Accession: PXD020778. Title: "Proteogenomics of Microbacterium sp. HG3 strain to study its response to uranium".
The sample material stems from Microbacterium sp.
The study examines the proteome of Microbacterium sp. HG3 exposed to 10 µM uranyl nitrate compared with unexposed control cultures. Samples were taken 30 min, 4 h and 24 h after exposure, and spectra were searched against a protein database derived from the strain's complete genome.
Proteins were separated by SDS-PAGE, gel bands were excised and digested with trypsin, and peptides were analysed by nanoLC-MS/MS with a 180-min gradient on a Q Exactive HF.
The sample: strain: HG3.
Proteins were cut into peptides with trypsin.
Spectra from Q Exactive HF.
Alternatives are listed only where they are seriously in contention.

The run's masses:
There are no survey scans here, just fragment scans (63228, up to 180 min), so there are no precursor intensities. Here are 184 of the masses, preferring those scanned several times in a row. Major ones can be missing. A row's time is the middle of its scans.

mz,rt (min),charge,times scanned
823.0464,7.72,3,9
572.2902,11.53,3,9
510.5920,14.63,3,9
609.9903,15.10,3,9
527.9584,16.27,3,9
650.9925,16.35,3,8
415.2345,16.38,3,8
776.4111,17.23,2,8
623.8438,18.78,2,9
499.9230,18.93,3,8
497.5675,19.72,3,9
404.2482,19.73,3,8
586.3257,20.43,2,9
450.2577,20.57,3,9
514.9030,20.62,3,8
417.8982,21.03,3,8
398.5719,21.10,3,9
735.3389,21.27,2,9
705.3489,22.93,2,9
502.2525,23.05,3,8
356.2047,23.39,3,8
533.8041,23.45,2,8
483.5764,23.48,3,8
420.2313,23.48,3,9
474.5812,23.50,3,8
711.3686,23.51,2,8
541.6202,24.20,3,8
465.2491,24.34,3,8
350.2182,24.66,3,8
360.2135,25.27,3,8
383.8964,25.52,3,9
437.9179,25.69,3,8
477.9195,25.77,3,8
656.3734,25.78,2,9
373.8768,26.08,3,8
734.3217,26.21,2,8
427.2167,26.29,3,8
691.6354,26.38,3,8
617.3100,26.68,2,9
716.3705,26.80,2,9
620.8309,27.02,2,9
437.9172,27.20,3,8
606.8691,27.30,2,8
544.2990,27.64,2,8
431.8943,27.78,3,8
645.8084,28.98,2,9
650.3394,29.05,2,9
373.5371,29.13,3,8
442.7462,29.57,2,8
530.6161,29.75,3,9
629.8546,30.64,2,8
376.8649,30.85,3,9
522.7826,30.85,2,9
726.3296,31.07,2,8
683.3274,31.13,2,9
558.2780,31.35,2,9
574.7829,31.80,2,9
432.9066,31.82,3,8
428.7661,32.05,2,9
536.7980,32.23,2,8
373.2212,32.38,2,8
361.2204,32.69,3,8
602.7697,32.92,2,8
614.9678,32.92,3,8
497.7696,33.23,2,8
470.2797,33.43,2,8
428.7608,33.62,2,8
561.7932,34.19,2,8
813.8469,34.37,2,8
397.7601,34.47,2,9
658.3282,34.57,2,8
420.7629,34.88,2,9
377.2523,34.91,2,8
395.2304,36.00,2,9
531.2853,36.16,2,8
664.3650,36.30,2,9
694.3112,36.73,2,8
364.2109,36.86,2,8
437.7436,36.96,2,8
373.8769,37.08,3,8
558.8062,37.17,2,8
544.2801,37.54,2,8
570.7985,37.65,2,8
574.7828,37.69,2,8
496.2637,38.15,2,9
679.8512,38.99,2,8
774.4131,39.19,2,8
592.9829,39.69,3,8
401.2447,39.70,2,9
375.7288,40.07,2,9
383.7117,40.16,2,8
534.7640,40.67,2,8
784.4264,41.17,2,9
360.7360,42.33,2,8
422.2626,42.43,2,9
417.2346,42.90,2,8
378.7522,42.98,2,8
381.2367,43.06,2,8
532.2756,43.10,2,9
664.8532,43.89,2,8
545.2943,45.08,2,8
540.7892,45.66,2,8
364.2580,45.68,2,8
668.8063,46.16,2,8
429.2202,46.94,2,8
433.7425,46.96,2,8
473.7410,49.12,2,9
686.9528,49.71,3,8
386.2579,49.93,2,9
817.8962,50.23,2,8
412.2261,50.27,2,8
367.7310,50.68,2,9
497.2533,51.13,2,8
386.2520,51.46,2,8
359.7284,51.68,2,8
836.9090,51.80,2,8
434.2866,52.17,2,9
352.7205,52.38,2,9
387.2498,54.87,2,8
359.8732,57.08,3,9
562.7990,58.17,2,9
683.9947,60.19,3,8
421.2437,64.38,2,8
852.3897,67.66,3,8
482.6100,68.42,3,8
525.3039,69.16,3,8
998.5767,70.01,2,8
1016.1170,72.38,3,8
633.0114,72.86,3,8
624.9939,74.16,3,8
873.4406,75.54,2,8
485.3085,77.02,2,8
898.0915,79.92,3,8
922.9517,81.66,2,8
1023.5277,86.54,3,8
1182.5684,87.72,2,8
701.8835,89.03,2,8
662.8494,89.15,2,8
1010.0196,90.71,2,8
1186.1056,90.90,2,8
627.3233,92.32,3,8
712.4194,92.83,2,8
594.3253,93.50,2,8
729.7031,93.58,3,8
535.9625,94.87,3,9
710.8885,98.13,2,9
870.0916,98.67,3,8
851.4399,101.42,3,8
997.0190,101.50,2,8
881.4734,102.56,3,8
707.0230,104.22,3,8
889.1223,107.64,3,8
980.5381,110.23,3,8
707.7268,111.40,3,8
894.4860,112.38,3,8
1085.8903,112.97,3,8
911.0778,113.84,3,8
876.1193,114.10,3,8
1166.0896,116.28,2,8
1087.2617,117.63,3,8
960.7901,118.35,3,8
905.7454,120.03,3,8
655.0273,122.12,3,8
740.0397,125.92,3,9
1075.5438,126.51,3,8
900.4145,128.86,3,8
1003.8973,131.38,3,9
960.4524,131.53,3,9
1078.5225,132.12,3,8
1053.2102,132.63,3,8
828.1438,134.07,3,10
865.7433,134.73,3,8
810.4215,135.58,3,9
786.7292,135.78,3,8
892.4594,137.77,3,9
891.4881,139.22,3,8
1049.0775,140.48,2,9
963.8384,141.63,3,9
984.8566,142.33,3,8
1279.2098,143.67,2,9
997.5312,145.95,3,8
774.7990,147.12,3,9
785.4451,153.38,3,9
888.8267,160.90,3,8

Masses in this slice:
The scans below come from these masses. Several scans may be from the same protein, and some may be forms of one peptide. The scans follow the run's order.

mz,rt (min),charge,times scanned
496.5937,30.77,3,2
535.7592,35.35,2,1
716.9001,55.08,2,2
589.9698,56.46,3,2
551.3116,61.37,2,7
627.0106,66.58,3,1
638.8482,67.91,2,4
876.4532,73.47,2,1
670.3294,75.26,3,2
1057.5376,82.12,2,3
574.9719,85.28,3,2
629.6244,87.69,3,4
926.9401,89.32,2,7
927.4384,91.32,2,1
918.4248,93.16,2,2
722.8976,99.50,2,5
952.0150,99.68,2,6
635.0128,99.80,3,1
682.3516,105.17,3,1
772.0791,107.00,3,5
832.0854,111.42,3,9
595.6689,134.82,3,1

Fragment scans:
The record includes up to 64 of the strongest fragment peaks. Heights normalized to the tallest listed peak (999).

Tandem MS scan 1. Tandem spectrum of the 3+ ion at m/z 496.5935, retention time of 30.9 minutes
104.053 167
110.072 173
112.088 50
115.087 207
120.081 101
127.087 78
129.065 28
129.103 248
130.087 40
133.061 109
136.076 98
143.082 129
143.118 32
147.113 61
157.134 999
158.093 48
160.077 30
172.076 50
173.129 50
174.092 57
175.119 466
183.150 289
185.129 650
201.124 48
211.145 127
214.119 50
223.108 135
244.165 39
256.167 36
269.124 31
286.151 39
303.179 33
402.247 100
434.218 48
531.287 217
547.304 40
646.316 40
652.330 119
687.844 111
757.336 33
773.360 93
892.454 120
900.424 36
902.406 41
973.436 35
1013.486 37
Ions assigned:
m/z 175.119: y1+
m/z 303.179: y2+
m/z 402.247: y3+
m/z 531.287: y4+
m/z 646.316: y5+
m/z 652.330: y11++
m/z 687.844: y12++
m/z 185.129: b2+
m/z 256.167: b3+
m/z 158.093: y1-NH3+
m/z 286.151: y2-NH3+
m/z 900.424: y7-NH3+
m/z 157.134: a2+
m/z 115.087: AA-CO internal
m/z 143.082: AA internal
m/z 214.119: AAA internal
m/z 104.053: imm. M
m/z 112.088: imm. R-NH3
Best hit: LAAAMLRDDEVQR [99%]

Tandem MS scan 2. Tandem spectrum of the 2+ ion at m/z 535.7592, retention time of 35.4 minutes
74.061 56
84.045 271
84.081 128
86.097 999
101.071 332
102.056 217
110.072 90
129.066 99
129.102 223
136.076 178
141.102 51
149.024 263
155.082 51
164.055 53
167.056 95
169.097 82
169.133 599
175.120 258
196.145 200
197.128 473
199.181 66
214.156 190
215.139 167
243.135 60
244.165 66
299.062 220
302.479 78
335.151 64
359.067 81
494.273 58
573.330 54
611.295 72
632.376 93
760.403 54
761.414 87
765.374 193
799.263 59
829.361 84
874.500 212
Ions assigned:
m/z 175.120: y1+
m/z 335.151: y2+
m/z 611.295: y4+
m/z 829.361: y6+
m/z 765.374: y6-CH4SO+
m/z 101.071: a1+
m/z 214.156: a2+
m/z 84.045: imm. Q-NH3
m/z 86.097: imm. L/I
m/z 136.076: imm. Y
Best hit: QIAM[+15.9949]YLC[+57.0215]R [98%]
Source protein: Chromosomal replication initiator protein DnaA (dnaA, A0ACD4B6B5, Microbacterium maritypicum)

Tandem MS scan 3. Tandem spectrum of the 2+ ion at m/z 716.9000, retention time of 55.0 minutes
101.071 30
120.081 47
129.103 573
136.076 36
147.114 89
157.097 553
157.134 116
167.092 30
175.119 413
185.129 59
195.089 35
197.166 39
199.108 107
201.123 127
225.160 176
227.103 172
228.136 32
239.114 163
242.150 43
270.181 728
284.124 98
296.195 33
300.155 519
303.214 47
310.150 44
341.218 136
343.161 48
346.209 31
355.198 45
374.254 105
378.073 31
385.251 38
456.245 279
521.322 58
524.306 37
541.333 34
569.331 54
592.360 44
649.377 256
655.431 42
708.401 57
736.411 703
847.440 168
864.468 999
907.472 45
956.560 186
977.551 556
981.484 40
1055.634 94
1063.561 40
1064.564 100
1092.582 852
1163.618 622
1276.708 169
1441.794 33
Ions assigned:
m/z 175.119: y1+
m/z 303.214: y2+
m/z 374.254: y3+
m/z 521.322: y4+
m/z 592.360: y5+
m/z 649.377: y6+
m/z 736.411: y7+
m/z 864.468: y8+
m/z 977.551: y9+
m/z 1092.582: y10+
m/z 1163.618: y11+
m/z 1276.708: y12+
m/z 157.097: b2+
m/z 270.181: b3+
m/z 341.218: b4+
m/z 456.245: b5+
m/z 569.331: b6+
m/z 847.440: y8-NH3+
m/z 129.103: a2+
m/z 541.333: a6+
m/z 157.134: LA-CO internal
m/z 185.129: LA internal
m/z 242.150: IQ internal
m/z 300.155: LAD internal
m/z 101.071: imm. Q
m/z 120.081: imm. F
Best hit: GVLADIQSGAFAKR [99%]
Source protein: Ketol-acid reductoisomerase (ilvC, A0ACD4B1R5, Microbacterium maritypicum)

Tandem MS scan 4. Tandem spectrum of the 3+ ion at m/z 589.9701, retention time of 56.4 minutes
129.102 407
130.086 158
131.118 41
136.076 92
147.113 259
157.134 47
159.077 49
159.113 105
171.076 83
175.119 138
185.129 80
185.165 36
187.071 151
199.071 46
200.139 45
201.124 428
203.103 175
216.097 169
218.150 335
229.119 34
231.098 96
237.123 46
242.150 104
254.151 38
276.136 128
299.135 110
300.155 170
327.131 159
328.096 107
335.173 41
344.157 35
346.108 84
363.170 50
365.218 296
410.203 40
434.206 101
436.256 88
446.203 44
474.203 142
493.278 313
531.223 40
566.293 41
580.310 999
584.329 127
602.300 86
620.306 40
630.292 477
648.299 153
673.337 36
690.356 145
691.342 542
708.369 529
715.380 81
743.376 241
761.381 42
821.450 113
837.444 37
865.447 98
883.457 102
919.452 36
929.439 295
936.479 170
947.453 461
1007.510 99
Ions assigned:
m/z 147.113: y1+
m/z 218.150: y2+
m/z 365.218: y3+
m/z 436.256: y4+
m/z 493.278: y5+
m/z 580.310: y6+
m/z 708.369: y7+
m/z 821.450: y8+
m/z 936.479: y9+
m/z 1007.510: y10+
m/z 648.299: b6+
m/z 761.381: b7+
m/z 947.453: b9+
m/z 129.102: y1-H2O+
m/z 130.086: y1-NH3+
m/z 200.139: y2-H2O+
m/z 201.124: y2-NH3+
m/z 690.356: y7-H2O+
m/z 691.342: y7-NH3+
m/z 919.452: y9-NH3+
m/z 199.071: b2-H2O+
m/z 346.108: b3-H2O+
m/z 474.203: b4-H2O+
m/z 531.223: b5-H2O+
m/z 630.292: b6-H2O+
m/z 743.376: b7-H2O+
m/z 883.457: b9-CH4SO+
m/z 929.439: b9-H2O+
m/z 620.306: a6+
m/z 157.134: LA-CO internal
m/z 159.077: AD-CO internal
m/z 185.129: LA internal
m/z 187.071: AD internal
m/z 216.097: QS internal
m/z 229.119: DI internal
m/z 242.150: IQ internal
m/z 276.136: M[+15.9949]K internal
m/z 300.155: LAD internal
m/z 344.157: QSGA internal
m/z 363.170: SM[+15.9949]K internal
Best hit: ESM[+15.9949]KGVLADIQSGAFAK [99%]
Source protein: Ketol-acid reductoisomerase (ilvC, A0ACD4B1R5, Microbacterium maritypicum)

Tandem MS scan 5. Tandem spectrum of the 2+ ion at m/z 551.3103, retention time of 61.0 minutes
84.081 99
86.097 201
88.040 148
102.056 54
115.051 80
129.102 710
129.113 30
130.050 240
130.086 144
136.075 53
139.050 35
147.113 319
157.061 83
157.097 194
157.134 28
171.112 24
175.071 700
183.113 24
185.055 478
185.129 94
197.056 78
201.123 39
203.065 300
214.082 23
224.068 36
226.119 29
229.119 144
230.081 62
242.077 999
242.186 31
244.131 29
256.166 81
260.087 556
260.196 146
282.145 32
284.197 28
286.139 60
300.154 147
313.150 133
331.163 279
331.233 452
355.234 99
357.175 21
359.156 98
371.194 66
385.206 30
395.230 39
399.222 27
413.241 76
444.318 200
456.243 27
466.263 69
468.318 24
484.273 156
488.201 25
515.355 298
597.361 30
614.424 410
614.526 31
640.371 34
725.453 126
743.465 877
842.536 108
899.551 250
Ions assigned:
m/z 147.113: y1+
m/z 260.196: y2+
m/z 331.233: y3+
m/z 444.318: y4+
m/z 515.355: y5+
m/z 614.424: y6+
m/z 743.465: y7+
m/z 842.536: y8+
m/z 899.551: y9+
m/z 203.065: b2+
m/z 260.087: b3+
m/z 359.156: b4+
m/z 488.201: b5+
m/z 129.102: y1-H2O+
m/z 130.086: y1-NH3+
m/z 242.186: y2-H2O+
m/z 725.453: y7-H2O+
m/z 185.055: b2-H2O+
m/z 242.077: b3-H2O+
m/z 88.040: a1+
m/z 175.071: a2+
m/z 331.163: a4+
m/z 157.097: GV internal
m/z 157.134: AI-CO internal
m/z 171.112: VA internal
m/z 185.129: AI internal
m/z 201.123: VE-CO internal
m/z 226.119: SGV-H2O internal
m/z 229.119: VE internal
m/z 244.131: SGV internal
m/z 256.166: AIA internal
m/z 282.145: EVA-H2O internal
m/z 284.197: VAI internal
m/z 286.139: GVE internal
m/z 300.154: EVA internal
m/z 355.234: VAIA internal
m/z 385.206: GVEV internal
m/z 399.222: VEVA internal
m/z 413.241: EVAI internal
m/z 84.081: imm. K-NH3
m/z 86.097: imm. L/I
m/z 102.056: imm. E
Best hit: DSGVEVAIALK [99%]
Source protein: Ketol-acid reductoisomerase (ilvC, A0ACD4B1R5, Microbacterium maritypicum)

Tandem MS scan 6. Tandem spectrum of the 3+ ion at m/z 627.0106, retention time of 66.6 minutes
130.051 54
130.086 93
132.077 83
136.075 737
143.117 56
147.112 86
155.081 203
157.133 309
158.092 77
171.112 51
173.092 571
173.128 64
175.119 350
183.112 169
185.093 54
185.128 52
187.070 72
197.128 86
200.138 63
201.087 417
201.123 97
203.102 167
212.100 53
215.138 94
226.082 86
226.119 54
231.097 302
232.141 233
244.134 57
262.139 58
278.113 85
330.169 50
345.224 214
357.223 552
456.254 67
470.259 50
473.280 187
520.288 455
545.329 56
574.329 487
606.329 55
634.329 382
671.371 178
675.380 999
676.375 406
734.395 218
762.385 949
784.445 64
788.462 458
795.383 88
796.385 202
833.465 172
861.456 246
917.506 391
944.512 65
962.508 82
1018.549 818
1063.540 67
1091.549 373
Ions assigned:
m/z 175.119: y1+
m/z 232.141: y2+
m/z 345.224: y3+
m/z 473.280: y4+
m/z 574.329: y5+
m/z 675.380: y6+
m/z 788.462: y7+
m/z 917.506: y8+
m/z 1018.549: y9+
m/z 357.223: b3+
m/z 520.288: b4+
m/z 634.329: b5+
m/z 762.385: b6+
m/z 861.456: b7+
m/z 962.508: b8+
m/z 1091.549: b9+
m/z 158.092: y1-NH3+
m/z 456.254: y4-NH3+
m/z 734.395: a6+
m/z 833.465: a7+
m/z 143.117: LG-CO internal
m/z 171.112: LG internal
m/z 173.128: SI-CO internal
m/z 183.112: SI-H2O internal
m/z 185.093: TT-H2O internal
m/z 197.128: IT-H2O internal
m/z 201.123: SI internal
m/z 203.102: TT internal
m/z 215.138: IT internal
m/z 231.097: TE internal
m/z 278.113: YN internal
m/z 136.075: imm. Y
Best hit: RSIYNQVTEITTQLGR [90%]
Source protein: Chromosomal replication initiator protein DnaA (dnaA, A0ACD4B6B5, Microbacterium maritypicum)

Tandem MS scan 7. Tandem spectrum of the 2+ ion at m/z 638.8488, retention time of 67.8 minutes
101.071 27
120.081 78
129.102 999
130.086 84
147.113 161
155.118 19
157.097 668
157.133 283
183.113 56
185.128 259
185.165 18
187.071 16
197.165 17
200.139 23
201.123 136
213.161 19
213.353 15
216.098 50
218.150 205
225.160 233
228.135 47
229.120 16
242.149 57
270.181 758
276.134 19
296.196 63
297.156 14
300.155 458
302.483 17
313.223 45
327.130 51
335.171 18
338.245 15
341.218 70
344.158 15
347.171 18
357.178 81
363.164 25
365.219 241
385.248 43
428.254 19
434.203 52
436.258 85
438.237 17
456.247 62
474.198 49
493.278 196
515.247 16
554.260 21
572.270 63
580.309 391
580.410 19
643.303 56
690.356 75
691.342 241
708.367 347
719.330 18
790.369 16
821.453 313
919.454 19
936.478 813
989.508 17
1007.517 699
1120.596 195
Against scan 3, this peptide measures about 156.10 Da lighter. Recurring here: that scan's b2+, b3+, b4+ and b5+. Moved by the same mass: that scan's y2+ to 147.113 (y1+ here), y3+ to 218.150 (y2+ here), y4+ to 365.219 (y3+ here), y5+ to 436.258 (y4+ here), y6+ to 493.278 (y5+ here).
Ions assigned:
m/z 147.113: y1+
m/z 218.150: y2+
m/z 365.219: y3+
m/z 436.258: y4+
m/z 493.278: y5+
m/z 580.309: y6+
m/z 708.367: y7+
m/z 821.453: y8+
m/z 936.478: y9+
m/z 1007.517: y10+
m/z 1120.596: y11+
m/z 157.097: b2+
m/z 270.181: b3+
m/z 341.218: b4+
m/z 456.247: b5+
m/z 130.086: y1-NH3+
m/z 200.139: y2-H2O+
m/z 201.123: y2-NH3+
m/z 690.356: y7-H2O+
m/z 691.342: y7-NH3+
m/z 919.454: y9-NH3+
m/z 989.508: y10-H2O+
m/z 438.237: b5-H2O+
m/z 129.102: a2+
m/z 313.223: a4+
m/z 428.254: a5+
m/z 157.133: LA-CO internal
m/z 185.128: LA internal
m/z 185.165: VL-CO internal
m/z 187.071: AD internal
m/z 213.161: VL internal
m/z 216.098: QS internal
m/z 229.120: DI internal
m/z 242.149: IQ internal
m/z 276.134: GAF internal
m/z 300.155: LAD internal
m/z 344.158: QSGA internal
m/z 347.171: GAFA internal
m/z 357.178: DIQ internal
m/z 363.164: SGAF internal
m/z 101.071: imm. Q
m/z 120.081: imm. F
Best hit: GVLADIQSGAFAK [99%]
Source protein: Ketol-acid reductoisomerase (ilvC, A0ACD4B1R5, Microbacterium maritypicum)

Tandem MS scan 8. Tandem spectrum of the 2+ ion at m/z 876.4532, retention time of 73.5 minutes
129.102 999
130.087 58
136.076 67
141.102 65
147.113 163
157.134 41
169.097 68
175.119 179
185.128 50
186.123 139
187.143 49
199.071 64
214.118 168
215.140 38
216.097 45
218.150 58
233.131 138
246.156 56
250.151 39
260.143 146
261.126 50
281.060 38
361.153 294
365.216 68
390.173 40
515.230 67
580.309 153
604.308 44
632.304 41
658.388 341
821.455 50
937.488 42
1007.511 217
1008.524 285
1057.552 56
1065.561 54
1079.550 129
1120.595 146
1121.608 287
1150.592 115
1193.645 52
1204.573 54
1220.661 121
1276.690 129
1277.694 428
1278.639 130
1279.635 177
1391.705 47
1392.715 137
Relative to scan 4, the neutral mass is about 16.00 Da lighter. Shared peaks include scan 4's y1+, y2+, y3+, y6+, y8+ and y10+. Moved by the same mass: that scan's b6+ to 632.304.
Ions assigned:
m/z 147.113: y1+
m/z 218.150: y2+
m/z 365.216: y3+
m/z 580.309: y6+
m/z 821.455: y8+
m/z 1007.511: y10+
m/z 1120.595: y11+
m/z 1276.690: y13+
m/z 632.304: b6+
m/z 129.102: y1-H2O+
m/z 130.087: y1-NH3+
m/z 199.071: b2-H2O+
m/z 515.230: b5-H2O+
m/z 604.308: a6+
Best hit: ESMKGVLADIQSGAFAK [99%]
Source protein: Ketol-acid reductoisomerase (ilvC, A0ACD4B1R5, Microbacterium maritypicum)

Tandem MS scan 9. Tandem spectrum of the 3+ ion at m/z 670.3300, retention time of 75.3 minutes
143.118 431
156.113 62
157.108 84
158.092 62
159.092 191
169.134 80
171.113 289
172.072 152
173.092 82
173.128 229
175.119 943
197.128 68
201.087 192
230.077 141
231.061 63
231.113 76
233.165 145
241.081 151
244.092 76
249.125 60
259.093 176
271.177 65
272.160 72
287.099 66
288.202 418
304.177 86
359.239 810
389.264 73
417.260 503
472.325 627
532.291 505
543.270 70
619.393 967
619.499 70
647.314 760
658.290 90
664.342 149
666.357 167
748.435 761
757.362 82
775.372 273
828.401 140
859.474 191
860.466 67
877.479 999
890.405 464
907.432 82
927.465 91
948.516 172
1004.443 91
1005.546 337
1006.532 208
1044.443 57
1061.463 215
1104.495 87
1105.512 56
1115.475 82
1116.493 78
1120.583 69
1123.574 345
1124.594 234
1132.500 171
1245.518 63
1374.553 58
Ions assigned:
m/z 175.119: y1+
m/z 288.202: y2+
m/z 359.239: y3+
m/z 472.325: y4+
m/z 619.393: y5+
m/z 748.435: y6+
m/z 877.479: y7+
m/z 948.516: y8+
m/z 304.177: b2+
m/z 417.260: b3+
m/z 532.291: b4+
m/z 647.314: b5+
m/z 775.372: b6+
m/z 890.405: b7+
m/z 1004.443: b8+
m/z 1061.463: b9+
m/z 1132.500: b10+
m/z 157.108: y1-H2O+
m/z 158.092: y1-NH3+
m/z 271.177: y2-NH3+
m/z 859.474: y7-H2O+
m/z 757.362: b6-H2O+
m/z 1044.443: b9-NH3+
m/z 1115.475: b10-NH3+
m/z 389.264: a3+
m/z 172.072: NG internal
m/z 173.092: AE-CO internal
m/z 201.087: AE internal
m/z 230.077: DN internal
m/z 231.061: DD internal
m/z 241.081: EE-H2O internal
m/z 244.092: DQ internal
m/z 259.093: EE internal
m/z 287.099: DNG internal
Best hit: RFIDDQDNGAEEFLALR [99%]
Source protein: Ketol-acid reductoisomerase (ilvC, A0ACD4B1R5, Microbacterium maritypicum)

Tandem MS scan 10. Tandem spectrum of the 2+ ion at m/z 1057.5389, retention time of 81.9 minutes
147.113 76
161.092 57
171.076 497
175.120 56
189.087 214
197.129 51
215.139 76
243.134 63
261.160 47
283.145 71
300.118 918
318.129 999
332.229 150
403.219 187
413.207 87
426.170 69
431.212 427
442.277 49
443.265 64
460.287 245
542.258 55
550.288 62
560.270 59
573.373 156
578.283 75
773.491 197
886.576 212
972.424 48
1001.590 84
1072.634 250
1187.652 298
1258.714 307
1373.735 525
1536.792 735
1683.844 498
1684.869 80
Ions assigned:
m/z 147.113: y1+
m/z 332.229: y3+
m/z 460.287: y4+
m/z 573.373: y5+
m/z 773.491: y7+
m/z 886.576: y8+
m/z 1001.590: y9+
m/z 1072.634: y10+
m/z 1187.652: y11+
m/z 1258.714: y12+
m/z 1373.735: y13+
m/z 1536.792: y14+
m/z 1683.844: y15+
m/z 189.087: b2+
m/z 318.129: b3+
m/z 431.212: b4+
m/z 578.283: b5+
m/z 442.277: y4-H2O+
m/z 443.265: y4-NH3+
m/z 171.076: b2-H2O+
m/z 300.118: b3-H2O+
m/z 413.207: b4-H2O+
m/z 560.270: b5-H2O+
m/z 161.092: a2+
m/z 403.219: a4+
m/z 550.288: a5+
m/z 215.139: EI-CO internal
m/z 243.134: EI internal
m/z 261.160: IF internal
Best hit: STEIFYDADADLSLIQGKK [99%]
Source protein: Ketol-acid reductoisomerase (ilvC, A0ACD4B1R5, Microbacterium maritypicum)

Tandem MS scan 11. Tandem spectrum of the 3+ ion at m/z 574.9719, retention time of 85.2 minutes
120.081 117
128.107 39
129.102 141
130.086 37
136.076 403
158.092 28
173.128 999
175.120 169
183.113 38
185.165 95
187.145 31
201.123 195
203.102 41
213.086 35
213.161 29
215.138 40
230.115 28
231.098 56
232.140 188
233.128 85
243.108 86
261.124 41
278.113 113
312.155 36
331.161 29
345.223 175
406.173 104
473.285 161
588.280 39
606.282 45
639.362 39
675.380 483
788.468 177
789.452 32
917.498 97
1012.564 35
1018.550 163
Compared with scan 6, the neutral mass is about 156.12 Da lighter. Recurring here: scan 6's y1+, y2+, y3+, y4+, y6+, y7+, y8+ and y9+. Shifted by that mass: scan 6's b6+ to 606.282 (b5+ here).
Ions assigned:
m/z 175.120: y1+
m/z 232.140: y2+
m/z 345.223: y3+
m/z 473.285: y4+
m/z 675.380: y6+
m/z 788.468: y7+
m/z 917.498: y8+
m/z 1018.550: y9+
m/z 201.123: b2+
m/z 606.282: b5+
m/z 158.092: y1-NH3+
m/z 183.113: b2-H2O+
m/z 588.280: b5-H2O+
m/z 173.128: a2+
m/z 187.145: IT-CO internal
m/z 203.102: TT internal
m/z 213.086: TE-H2O internal
m/z 215.138: IT internal
m/z 230.115: TQ internal
m/z 231.098: TE internal
m/z 243.108: NQ internal
m/z 278.113: YN internal
m/z 331.161: TTQ internal
m/z 406.173: YNQ internal
m/z 136.076: imm. Y
Best hit: SIYNQVTEITTQLGR [99%]
Source protein: Chromosomal replication initiator protein DnaA (dnaA, A0ACD4B6B5, Microbacterium maritypicum)

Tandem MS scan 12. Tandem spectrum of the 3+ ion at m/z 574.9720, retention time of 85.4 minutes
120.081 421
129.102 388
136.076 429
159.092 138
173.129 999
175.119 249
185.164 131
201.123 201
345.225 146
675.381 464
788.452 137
Same precursor as scan 11 and at about the same time. The peaks in common include that scan's b2+, y1+, y3+, y6+ and y7+.
Ions assigned:
m/z 175.119: y1+
m/z 345.225: y3+
m/z 675.381: y6+
m/z 788.452: y7+
m/z 201.123: b2+
m/z 173.129: a2+
m/z 136.076: imm. Y
Best hit: SIYNQVTEITTQLGR [90%]
Source protein: Chromosomal replication initiator protein DnaA (dnaA, A0ACD4B6B5, Microbacterium maritypicum)

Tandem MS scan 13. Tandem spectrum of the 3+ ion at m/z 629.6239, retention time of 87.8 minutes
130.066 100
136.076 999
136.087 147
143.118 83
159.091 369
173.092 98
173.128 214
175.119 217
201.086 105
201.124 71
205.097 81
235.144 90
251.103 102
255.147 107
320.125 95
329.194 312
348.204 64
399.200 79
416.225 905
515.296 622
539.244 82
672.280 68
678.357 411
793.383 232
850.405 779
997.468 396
Ions assigned:
m/z 175.119: y1+
m/z 329.194: y3+
m/z 416.225: y4+
m/z 515.296: y5+
m/z 678.357: y6+
m/z 793.383: y7+
m/z 850.405: y8+
m/z 997.468: y9+
m/z 255.147: y2-NH3+
m/z 399.200: y4-NH3+
m/z 173.092: TA internal
m/z 173.128: SI-CO internal
m/z 201.086: AE internal
m/z 201.124: SI internal
m/z 205.097: FG internal
m/z 320.125: FGD internal
m/z 136.076: imm. Y
m/z 159.091: imm. W
Best hit: WSISDTAEFGDYVSGPR [99%]
Source protein: Ketol-acid reductoisomerase (ilvC, A0ACD4B1R5, Microbacterium maritypicum)

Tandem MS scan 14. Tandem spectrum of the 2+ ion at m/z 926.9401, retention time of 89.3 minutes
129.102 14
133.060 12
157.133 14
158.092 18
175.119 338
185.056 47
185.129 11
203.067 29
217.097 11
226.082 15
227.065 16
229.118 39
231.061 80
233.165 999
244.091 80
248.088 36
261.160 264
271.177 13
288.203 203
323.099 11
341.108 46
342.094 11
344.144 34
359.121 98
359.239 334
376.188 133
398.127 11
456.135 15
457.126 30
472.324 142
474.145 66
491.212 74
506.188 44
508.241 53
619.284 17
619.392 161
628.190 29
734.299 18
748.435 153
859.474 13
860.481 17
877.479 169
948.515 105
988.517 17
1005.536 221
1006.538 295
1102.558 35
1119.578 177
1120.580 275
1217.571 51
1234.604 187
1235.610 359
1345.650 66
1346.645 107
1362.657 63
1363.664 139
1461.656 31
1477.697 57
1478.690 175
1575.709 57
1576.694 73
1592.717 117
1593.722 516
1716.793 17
Against scan 9, the neutral mass is about 156.10 Da lighter. Shared peaks include scan 9's y1+, y2+, y3+, y4+, y5+, y6+, y7+ and y8+. Shifted by that mass: that scan's b3+ to 261.160 (b2+ here), b4+ to 376.188 (b3+ here), b5+ to 491.212 (b4+ here), b7+ to 734.299 (b6+ here).
Ions assigned:
m/z 175.119: y1+
m/z 288.203: y2+
m/z 359.239: y3+
m/z 472.324: y4+
m/z 619.392: y5+
m/z 748.435: y6+
m/z 877.479: y7+
m/z 948.515: y8+
m/z 1005.536: y9+
m/z 1119.578: y10+
m/z 1234.604: y11+
m/z 1362.657: y12+
m/z 1477.697: y13+
m/z 1592.717: y14+
m/z 261.160: b2+
m/z 376.188: b3+
m/z 491.212: b4+
m/z 734.299: b6+
m/z 158.092: y1-NH3+
m/z 271.177: y2-NH3+
m/z 859.474: y7-H2O+
m/z 988.517: y9-NH3+
m/z 1102.558: y10-NH3+
m/z 1217.571: y11-NH3+
m/z 1345.650: y12-NH3+
m/z 233.165: a2+
m/z 157.133: LA-CO internal
m/z 185.129: LA internal
m/z 203.067: DD-CO internal
m/z 229.118: ID internal
m/z 231.061: DD internal
m/z 244.091: DQ internal
m/z 344.144: IDD internal
m/z 359.121: DDQ internal
m/z 474.145: DDQD internal
m/z 1346.645: y12-NH3+ isotope
Best hit: FIDDQDNGAEEFLALR [99%]
Source protein: Ketol-acid reductoisomerase (ilvC, A0ACD4B1R5, Microbacterium maritypicum)

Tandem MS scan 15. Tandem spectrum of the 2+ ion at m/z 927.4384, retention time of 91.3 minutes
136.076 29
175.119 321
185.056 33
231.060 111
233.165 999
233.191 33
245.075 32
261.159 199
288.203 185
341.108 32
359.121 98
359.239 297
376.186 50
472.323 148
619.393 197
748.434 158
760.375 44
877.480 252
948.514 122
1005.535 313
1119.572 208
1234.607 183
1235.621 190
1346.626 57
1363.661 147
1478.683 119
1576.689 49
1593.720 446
Against scan 14, the neutral mass is about 1.00 Da heavier. The peaks in common include that scan's y4+, y5+, y6+, y7+, y8+, y9+, y10+ and y11+. Shifted by that mass: scan 14's y12+ to 1363.661, y13+ to 1478.683, y14+ to 1593.720.
Ions assigned:
m/z 175.119: y1+
m/z 288.203: y2+
m/z 359.239: y3+
m/z 472.323: y4+
m/z 619.393: y5+
m/z 748.434: y6+
m/z 877.480: y7+
m/z 948.514: y8+
m/z 1005.535: y9+
m/z 1119.572: y10+
m/z 1234.607: y11+
m/z 1363.661: y12+
m/z 1478.683: y13+
m/z 1593.720: y14+
m/z 261.159: b2+
m/z 376.186: b3+
m/z 1346.626: y12-NH3+
m/z 1576.689: y14-NH3+
m/z 233.165: a2+
m/z 231.060: DD internal
m/z 245.075: DQ[+0.9840] internal
m/z 359.121: Q[+0.9840]DN internal
m/z 1235.621: y11+ isotope
Best hit: FIDDQ[+0.9840]DNGAEEFLALR [95%]
Source protein: Ketol-acid reductoisomerase (ilvC, A0ACD4B1R5, Microbacterium maritypicum)

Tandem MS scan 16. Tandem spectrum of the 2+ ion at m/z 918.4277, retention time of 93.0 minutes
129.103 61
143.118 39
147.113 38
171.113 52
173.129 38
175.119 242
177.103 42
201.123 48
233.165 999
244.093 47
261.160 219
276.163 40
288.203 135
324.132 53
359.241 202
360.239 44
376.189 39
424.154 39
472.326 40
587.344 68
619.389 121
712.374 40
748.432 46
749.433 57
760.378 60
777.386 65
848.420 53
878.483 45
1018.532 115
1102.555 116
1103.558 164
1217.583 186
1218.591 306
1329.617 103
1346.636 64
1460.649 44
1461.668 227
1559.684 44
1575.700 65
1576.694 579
Relative to scan 14, this peptide measures about 17.02 Da lighter. Recurring here: that scan's b2+, b3+, y1+, y2+, y3+, y4+, y5+ and y6+. Shifted by that mass: that scan's y10+ to 1102.555, y11+ to 1217.583, y13+ to 1460.649, y14+ to 1575.700.
Ions assigned:
m/z 175.119: y1+
m/z 288.203: y2+
m/z 359.241: y3+
m/z 472.326: y4+
m/z 619.389: y5+
m/z 748.432: y6+
m/z 1102.555: y10+
m/z 1217.583: y11+
m/z 1460.649: y13+
m/z 1575.700: y14+
m/z 261.160: b2+
m/z 376.189: b3+
m/z 233.165: a2+
m/z 244.093: DQ internal
Best hit: FIDDQDN[-17.0265]GAEEFLALR [70%]
Source protein: Ketol-acid reductoisomerase (ilvC, A0ACD4B1R5, Microbacterium maritypicum), if the peptide is right

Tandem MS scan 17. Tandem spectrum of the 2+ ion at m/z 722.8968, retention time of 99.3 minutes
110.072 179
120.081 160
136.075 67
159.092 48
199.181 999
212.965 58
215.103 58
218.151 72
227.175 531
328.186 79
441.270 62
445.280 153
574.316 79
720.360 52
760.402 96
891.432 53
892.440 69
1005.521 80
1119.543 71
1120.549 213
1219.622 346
Ions assigned:
m/z 218.151: y2+
m/z 445.280: y5+
m/z 574.316: y6+
m/z 760.402: y7+
m/z 891.432: y8+
m/z 1119.543: y10+
m/z 227.175: b2+
m/z 441.270: b4+
m/z 199.181: a2+
m/z 215.103: VD internal
m/z 328.186: IVD internal
m/z 159.092: imm. W
Best hit: LIVDLMWEGGIAK [99%]
Source protein: Ketol-acid reductoisomerase (ilvC, A0ACD4B1R5, Microbacterium maritypicum)

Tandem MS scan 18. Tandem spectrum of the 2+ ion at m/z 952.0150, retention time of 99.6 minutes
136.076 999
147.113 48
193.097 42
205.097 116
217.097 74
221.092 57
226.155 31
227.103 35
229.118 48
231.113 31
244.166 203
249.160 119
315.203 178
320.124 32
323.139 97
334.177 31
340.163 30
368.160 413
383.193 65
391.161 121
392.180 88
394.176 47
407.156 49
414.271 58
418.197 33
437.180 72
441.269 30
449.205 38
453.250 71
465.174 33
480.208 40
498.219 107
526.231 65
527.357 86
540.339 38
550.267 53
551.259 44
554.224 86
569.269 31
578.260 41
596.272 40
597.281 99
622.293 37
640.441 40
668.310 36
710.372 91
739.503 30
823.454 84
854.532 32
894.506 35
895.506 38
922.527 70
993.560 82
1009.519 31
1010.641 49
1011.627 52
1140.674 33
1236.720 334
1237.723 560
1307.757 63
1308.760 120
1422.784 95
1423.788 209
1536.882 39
Ions assigned:
m/z 147.113: y1+
m/z 244.166: y2+
m/z 315.203: y3+
m/z 414.271: y4+
m/z 527.357: y5+
m/z 640.441: y6+
m/z 739.503: y7+
m/z 854.532: y8+
m/z 1236.720: y12+
m/z 1307.757: y13+
m/z 1422.784: y14+
m/z 205.097: b2+
m/z 368.160: b3+
m/z 596.272: b5+
m/z 226.155: y2-H2O+
m/z 578.260: b5-H2O+
m/z 340.163: a3+
m/z 193.097: GY-CO internal
m/z 221.092: GY internal
m/z 227.103: PE internal
m/z 229.118: ID internal
m/z 334.177: GYI internal
m/z 383.193: PEGV internal
m/z 392.180: YID internal
m/z 441.269: DVIL internal
m/z 449.205: GYID internal
m/z 498.219: PEGVD internal
m/z 136.076: imm. Y
Best hit: FGYIDAPEGVDVILVAPK [99%]
Source protein: Ketol-acid reductoisomerase (ilvC, A0ACD4B1R5, Microbacterium maritypicum)

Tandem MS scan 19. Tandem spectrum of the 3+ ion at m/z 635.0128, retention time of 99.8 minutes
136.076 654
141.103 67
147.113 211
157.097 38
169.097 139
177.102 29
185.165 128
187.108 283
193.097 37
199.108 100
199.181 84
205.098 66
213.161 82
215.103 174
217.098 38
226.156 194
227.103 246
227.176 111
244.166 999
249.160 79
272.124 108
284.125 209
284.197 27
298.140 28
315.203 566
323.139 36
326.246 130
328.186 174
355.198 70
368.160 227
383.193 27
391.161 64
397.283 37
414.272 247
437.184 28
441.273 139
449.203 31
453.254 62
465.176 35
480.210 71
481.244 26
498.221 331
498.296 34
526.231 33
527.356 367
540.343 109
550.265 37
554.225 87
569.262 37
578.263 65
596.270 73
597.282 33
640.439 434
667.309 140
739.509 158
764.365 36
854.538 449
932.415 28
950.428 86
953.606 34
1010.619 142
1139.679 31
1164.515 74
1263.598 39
Same neutral mass as scan 18, in a different charge state and at about the same time. Shared peaks include scan 18's y1+, y2+, y3+, y4+, y5+, y6+, y7+ and y8+.
Ions assigned:
m/z 147.113: y1+
m/z 244.166: y2+
m/z 315.203: y3+
m/z 414.272: y4+
m/z 527.356: y5+
m/z 640.439: y6+
m/z 739.509: y7+
m/z 854.538: y8+
m/z 953.606: y9+
m/z 1010.619: y10+
m/z 1139.679: y11+
m/z 205.098: b2+
m/z 368.160: b3+
m/z 481.244: b4+
m/z 596.270: b5+
m/z 667.309: b6+
m/z 764.365: b7+
m/z 950.428: b9+
m/z 1164.515: b11+
m/z 1263.598: b12+
m/z 226.156: y2-H2O+
m/z 578.263: b5-H2O+
m/z 932.415: b9-H2O+
m/z 177.102: a2+
m/z 453.254: a4+
m/z 141.103: AP-CO internal
m/z 157.097: GV internal
m/z 169.097: AP internal
m/z 185.165: VI-CO internal
m/z 187.108: VD-CO internal
m/z 199.108: PE-CO internal
m/z 199.181: IL-CO internal
m/z 213.161: VI internal
m/z 215.103: VD internal
m/z 227.103: PE internal
m/z 227.176: IL internal
m/z 272.124: GVD internal
m/z 284.125: DAP internal
m/z 284.197: LVA internal
m/z 298.140: APE internal
m/z 326.246: VIL internal
m/z 328.186: DVI internal
m/z 383.193: PEGV internal
m/z 397.283: ILVA internal
m/z 441.273: DVIL internal
m/z 449.203: GYID internal
m/z 498.221: PEGVD internal
m/z 136.076: imm. Y
Best hit: FGYIDAPEGVDVILVAPK [99%]
Source protein: Ketol-acid reductoisomerase (ilvC, A0ACD4B1R5, Microbacterium maritypicum)

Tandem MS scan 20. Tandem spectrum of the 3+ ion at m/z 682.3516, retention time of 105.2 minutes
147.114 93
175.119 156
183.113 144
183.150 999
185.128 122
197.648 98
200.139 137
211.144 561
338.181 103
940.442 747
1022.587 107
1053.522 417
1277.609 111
Ions assigned:
m/z 175.119: y1+
m/z 338.181: y2+
m/z 940.442: y8+
m/z 1053.522: y9+
m/z 1277.609: y11+
m/z 211.144: b2+
m/z 183.150: a2+
m/z 185.128: AL internal
Best hit: LPIMEALSHIGEEVTSYR [90%]
Source protein: Chromosomal replication initiator protein DnaA (dnaA, A0ACD4B6B5, Microbacterium maritypicum)

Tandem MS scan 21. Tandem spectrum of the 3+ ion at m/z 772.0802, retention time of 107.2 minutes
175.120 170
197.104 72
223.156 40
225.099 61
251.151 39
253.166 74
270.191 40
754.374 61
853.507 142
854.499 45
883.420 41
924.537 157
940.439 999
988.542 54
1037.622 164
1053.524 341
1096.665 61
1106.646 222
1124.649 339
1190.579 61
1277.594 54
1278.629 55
Relative to scan 20, the neutral mass is about 269.19 Da heavier. Recurring here: scan 20's y1+, y8+ and y9+.
Ions assigned:
m/z 175.120: y1+
m/z 754.374: y6+
m/z 883.420: y7+
m/z 940.439: y8+
m/z 1053.524: y9+
m/z 1190.579: y10+
m/z 270.191: b2+
m/z 853.507: b7+
m/z 924.537: b8+
m/z 1037.622: b9+
m/z 1124.649: b10+
m/z 253.166: b2-NH3+
m/z 1106.646: b10-H2O+
m/z 1096.665: a10+
m/z 197.104: SH-CO internal
m/z 223.156: HI-CO internal
m/z 225.099: SH internal
m/z 251.151: HI internal
Best hit: LRLPIMEALSHIGEEVTSYR [99%]
Source protein: Chromosomal replication initiator protein DnaA (dnaA, A0ACD4B6B5, Microbacterium maritypicum)

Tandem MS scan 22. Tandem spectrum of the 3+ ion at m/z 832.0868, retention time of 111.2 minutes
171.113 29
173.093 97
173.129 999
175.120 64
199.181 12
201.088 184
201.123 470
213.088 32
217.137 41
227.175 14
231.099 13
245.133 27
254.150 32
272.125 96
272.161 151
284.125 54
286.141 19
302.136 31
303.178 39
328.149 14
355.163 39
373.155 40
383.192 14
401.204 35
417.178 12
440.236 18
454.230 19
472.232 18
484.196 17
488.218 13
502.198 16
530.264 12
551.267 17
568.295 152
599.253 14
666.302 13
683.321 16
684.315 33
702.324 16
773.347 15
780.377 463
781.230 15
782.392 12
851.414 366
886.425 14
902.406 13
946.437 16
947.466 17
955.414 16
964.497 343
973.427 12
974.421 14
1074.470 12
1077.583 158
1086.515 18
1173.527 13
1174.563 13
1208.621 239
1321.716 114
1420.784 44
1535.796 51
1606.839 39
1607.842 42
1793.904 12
Ions assigned:
m/z 175.120: y1+
m/z 303.178: y2+
m/z 440.236: y3+
m/z 568.295: y4+
m/z 683.321: y5+
m/z 780.377: y6+
m/z 851.414: y7+
m/z 964.497: y8+
m/z 1077.583: y9+
m/z 1208.621: y10+
m/z 1321.716: y11+
m/z 1420.784: y12+
m/z 1535.796: y13+
m/z 1606.839: y14+
m/z 201.123: b2+
m/z 272.161: b3+
m/z 401.204: b4+
m/z 702.324: b7+
m/z 1074.470: b10+
m/z 1173.527: b11+
m/z 551.267: y4-NH3+
m/z 666.302: y5-NH3+
m/z 947.466: y8-NH3+
m/z 254.150: b3-H2O+
m/z 383.192: b4-H2O+
m/z 454.230: b5-H2O+
m/z 684.315: b7-H2O+
m/z 1793.904: b17-H2O+
m/z 173.129: a2+
m/z 171.113: VA internal
m/z 173.093: AT internal
m/z 199.181: IL-CO internal
m/z 201.088: AE internal
m/z 213.088: PD internal
m/z 217.137: IM-CO internal
m/z 227.175: IL internal
m/z 231.099: TE internal
m/z 245.133: IM internal
m/z 272.125: AEA internal
m/z 284.125: APD internal
m/z 286.141: ADV internal
m/z 302.136: EAT internal
m/z 417.178: TEW internal
m/z 488.218: ATEW internal
m/z 502.198: EWAD internal
m/z 1607.842: y14+ isotope
Best hit: TVAEATEWADVIMILAPDQHQR [99%]
Source protein: Ketol-acid reductoisomerase (ilvC, A0ACD4B1R5, Microbacterium maritypicum)

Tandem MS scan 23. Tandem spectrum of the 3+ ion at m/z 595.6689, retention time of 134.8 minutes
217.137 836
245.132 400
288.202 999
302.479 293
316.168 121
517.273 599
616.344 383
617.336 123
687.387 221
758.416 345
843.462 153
Ions assigned:
m/z 288.202: y2+
m/z 517.273: y5+
m/z 616.344: y6+
m/z 687.387: y7+
m/z 758.416: y8+
m/z 245.132: b2+
m/z 316.168: b3+
m/z 843.462: b8+
m/z 217.137: a2+
Best hit: MIALTLAEIAAAVGGDLR [90%]

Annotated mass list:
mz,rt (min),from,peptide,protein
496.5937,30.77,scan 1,LAAAMLRDDEVQR,-
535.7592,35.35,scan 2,QIAM[+15.9949]YLC[+57.0215]R,dnaA
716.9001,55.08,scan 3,GVLADIQSGAFAKR,ilvC
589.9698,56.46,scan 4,ESM[+15.9949]KGVLADIQSGAFAK,ilvC
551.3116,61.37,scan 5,DSGVEVAIALK,ilvC
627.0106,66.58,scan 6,RSIYNQVTEITTQLGR,dnaA
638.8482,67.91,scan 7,GVLADIQSGAFAK,ilvC
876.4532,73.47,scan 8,ESMKGVLADIQSGAFAK,ilvC
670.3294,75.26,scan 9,RFIDDQDNGAEEFLALR,ilvC
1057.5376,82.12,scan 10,STEIFYDADADLSLIQGKK,ilvC
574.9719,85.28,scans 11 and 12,SIYNQVTEITTQLGR,dnaA
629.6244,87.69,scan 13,WSISDTAEFGDYVSGPR,ilvC
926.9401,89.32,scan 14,FIDDQDNGAEEFLALR,ilvC
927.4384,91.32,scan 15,FIDDQ[+0.9840]DNGAEEFLALR,ilvC
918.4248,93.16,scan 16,FIDDQDN[-17.0265]GAEEFLALR (uncertain),"ilvC, if the peptide is right"
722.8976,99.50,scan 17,LIVDLMWEGGIAK,ilvC
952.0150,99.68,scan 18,FGYIDAPEGVDVILVAPK,ilvC
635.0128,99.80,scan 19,FGYIDAPEGVDVILVAPK,ilvC
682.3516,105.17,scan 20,LPIMEALSHIGEEVTSYR,dnaA
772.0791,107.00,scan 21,LRLPIMEALSHIGEEVTSYR,dnaA
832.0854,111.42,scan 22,TVAEATEWADVIMILAPDQHQR,ilvC
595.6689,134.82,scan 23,MIALTLAEIAAAVGGDLR,-

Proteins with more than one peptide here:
- Scans 2, 6, 11, 12, 20 and 21: 5 peptides of Chromosomal replication initiator protein DnaA (dnaA, A0ACD4B6B5, Microbacterium maritypicum). These scans cover residues 63-82, 403-410 and 447-462 of its 463 residues.
- Scans 3, 4, 5, 7, 8, 9, 10, 13, 14, 15, 17, 18, 19 and 22: 11 peptides of Ketol-acid reductoisomerase (ilvC, A0ACD4B1R5, Microbacterium maritypicum). These scans cover residues 2-20, 39-49, 67-88, 115-132, 235-247, 250-266 and 274-307 of its 342 residues. Scan 16 may belong here too.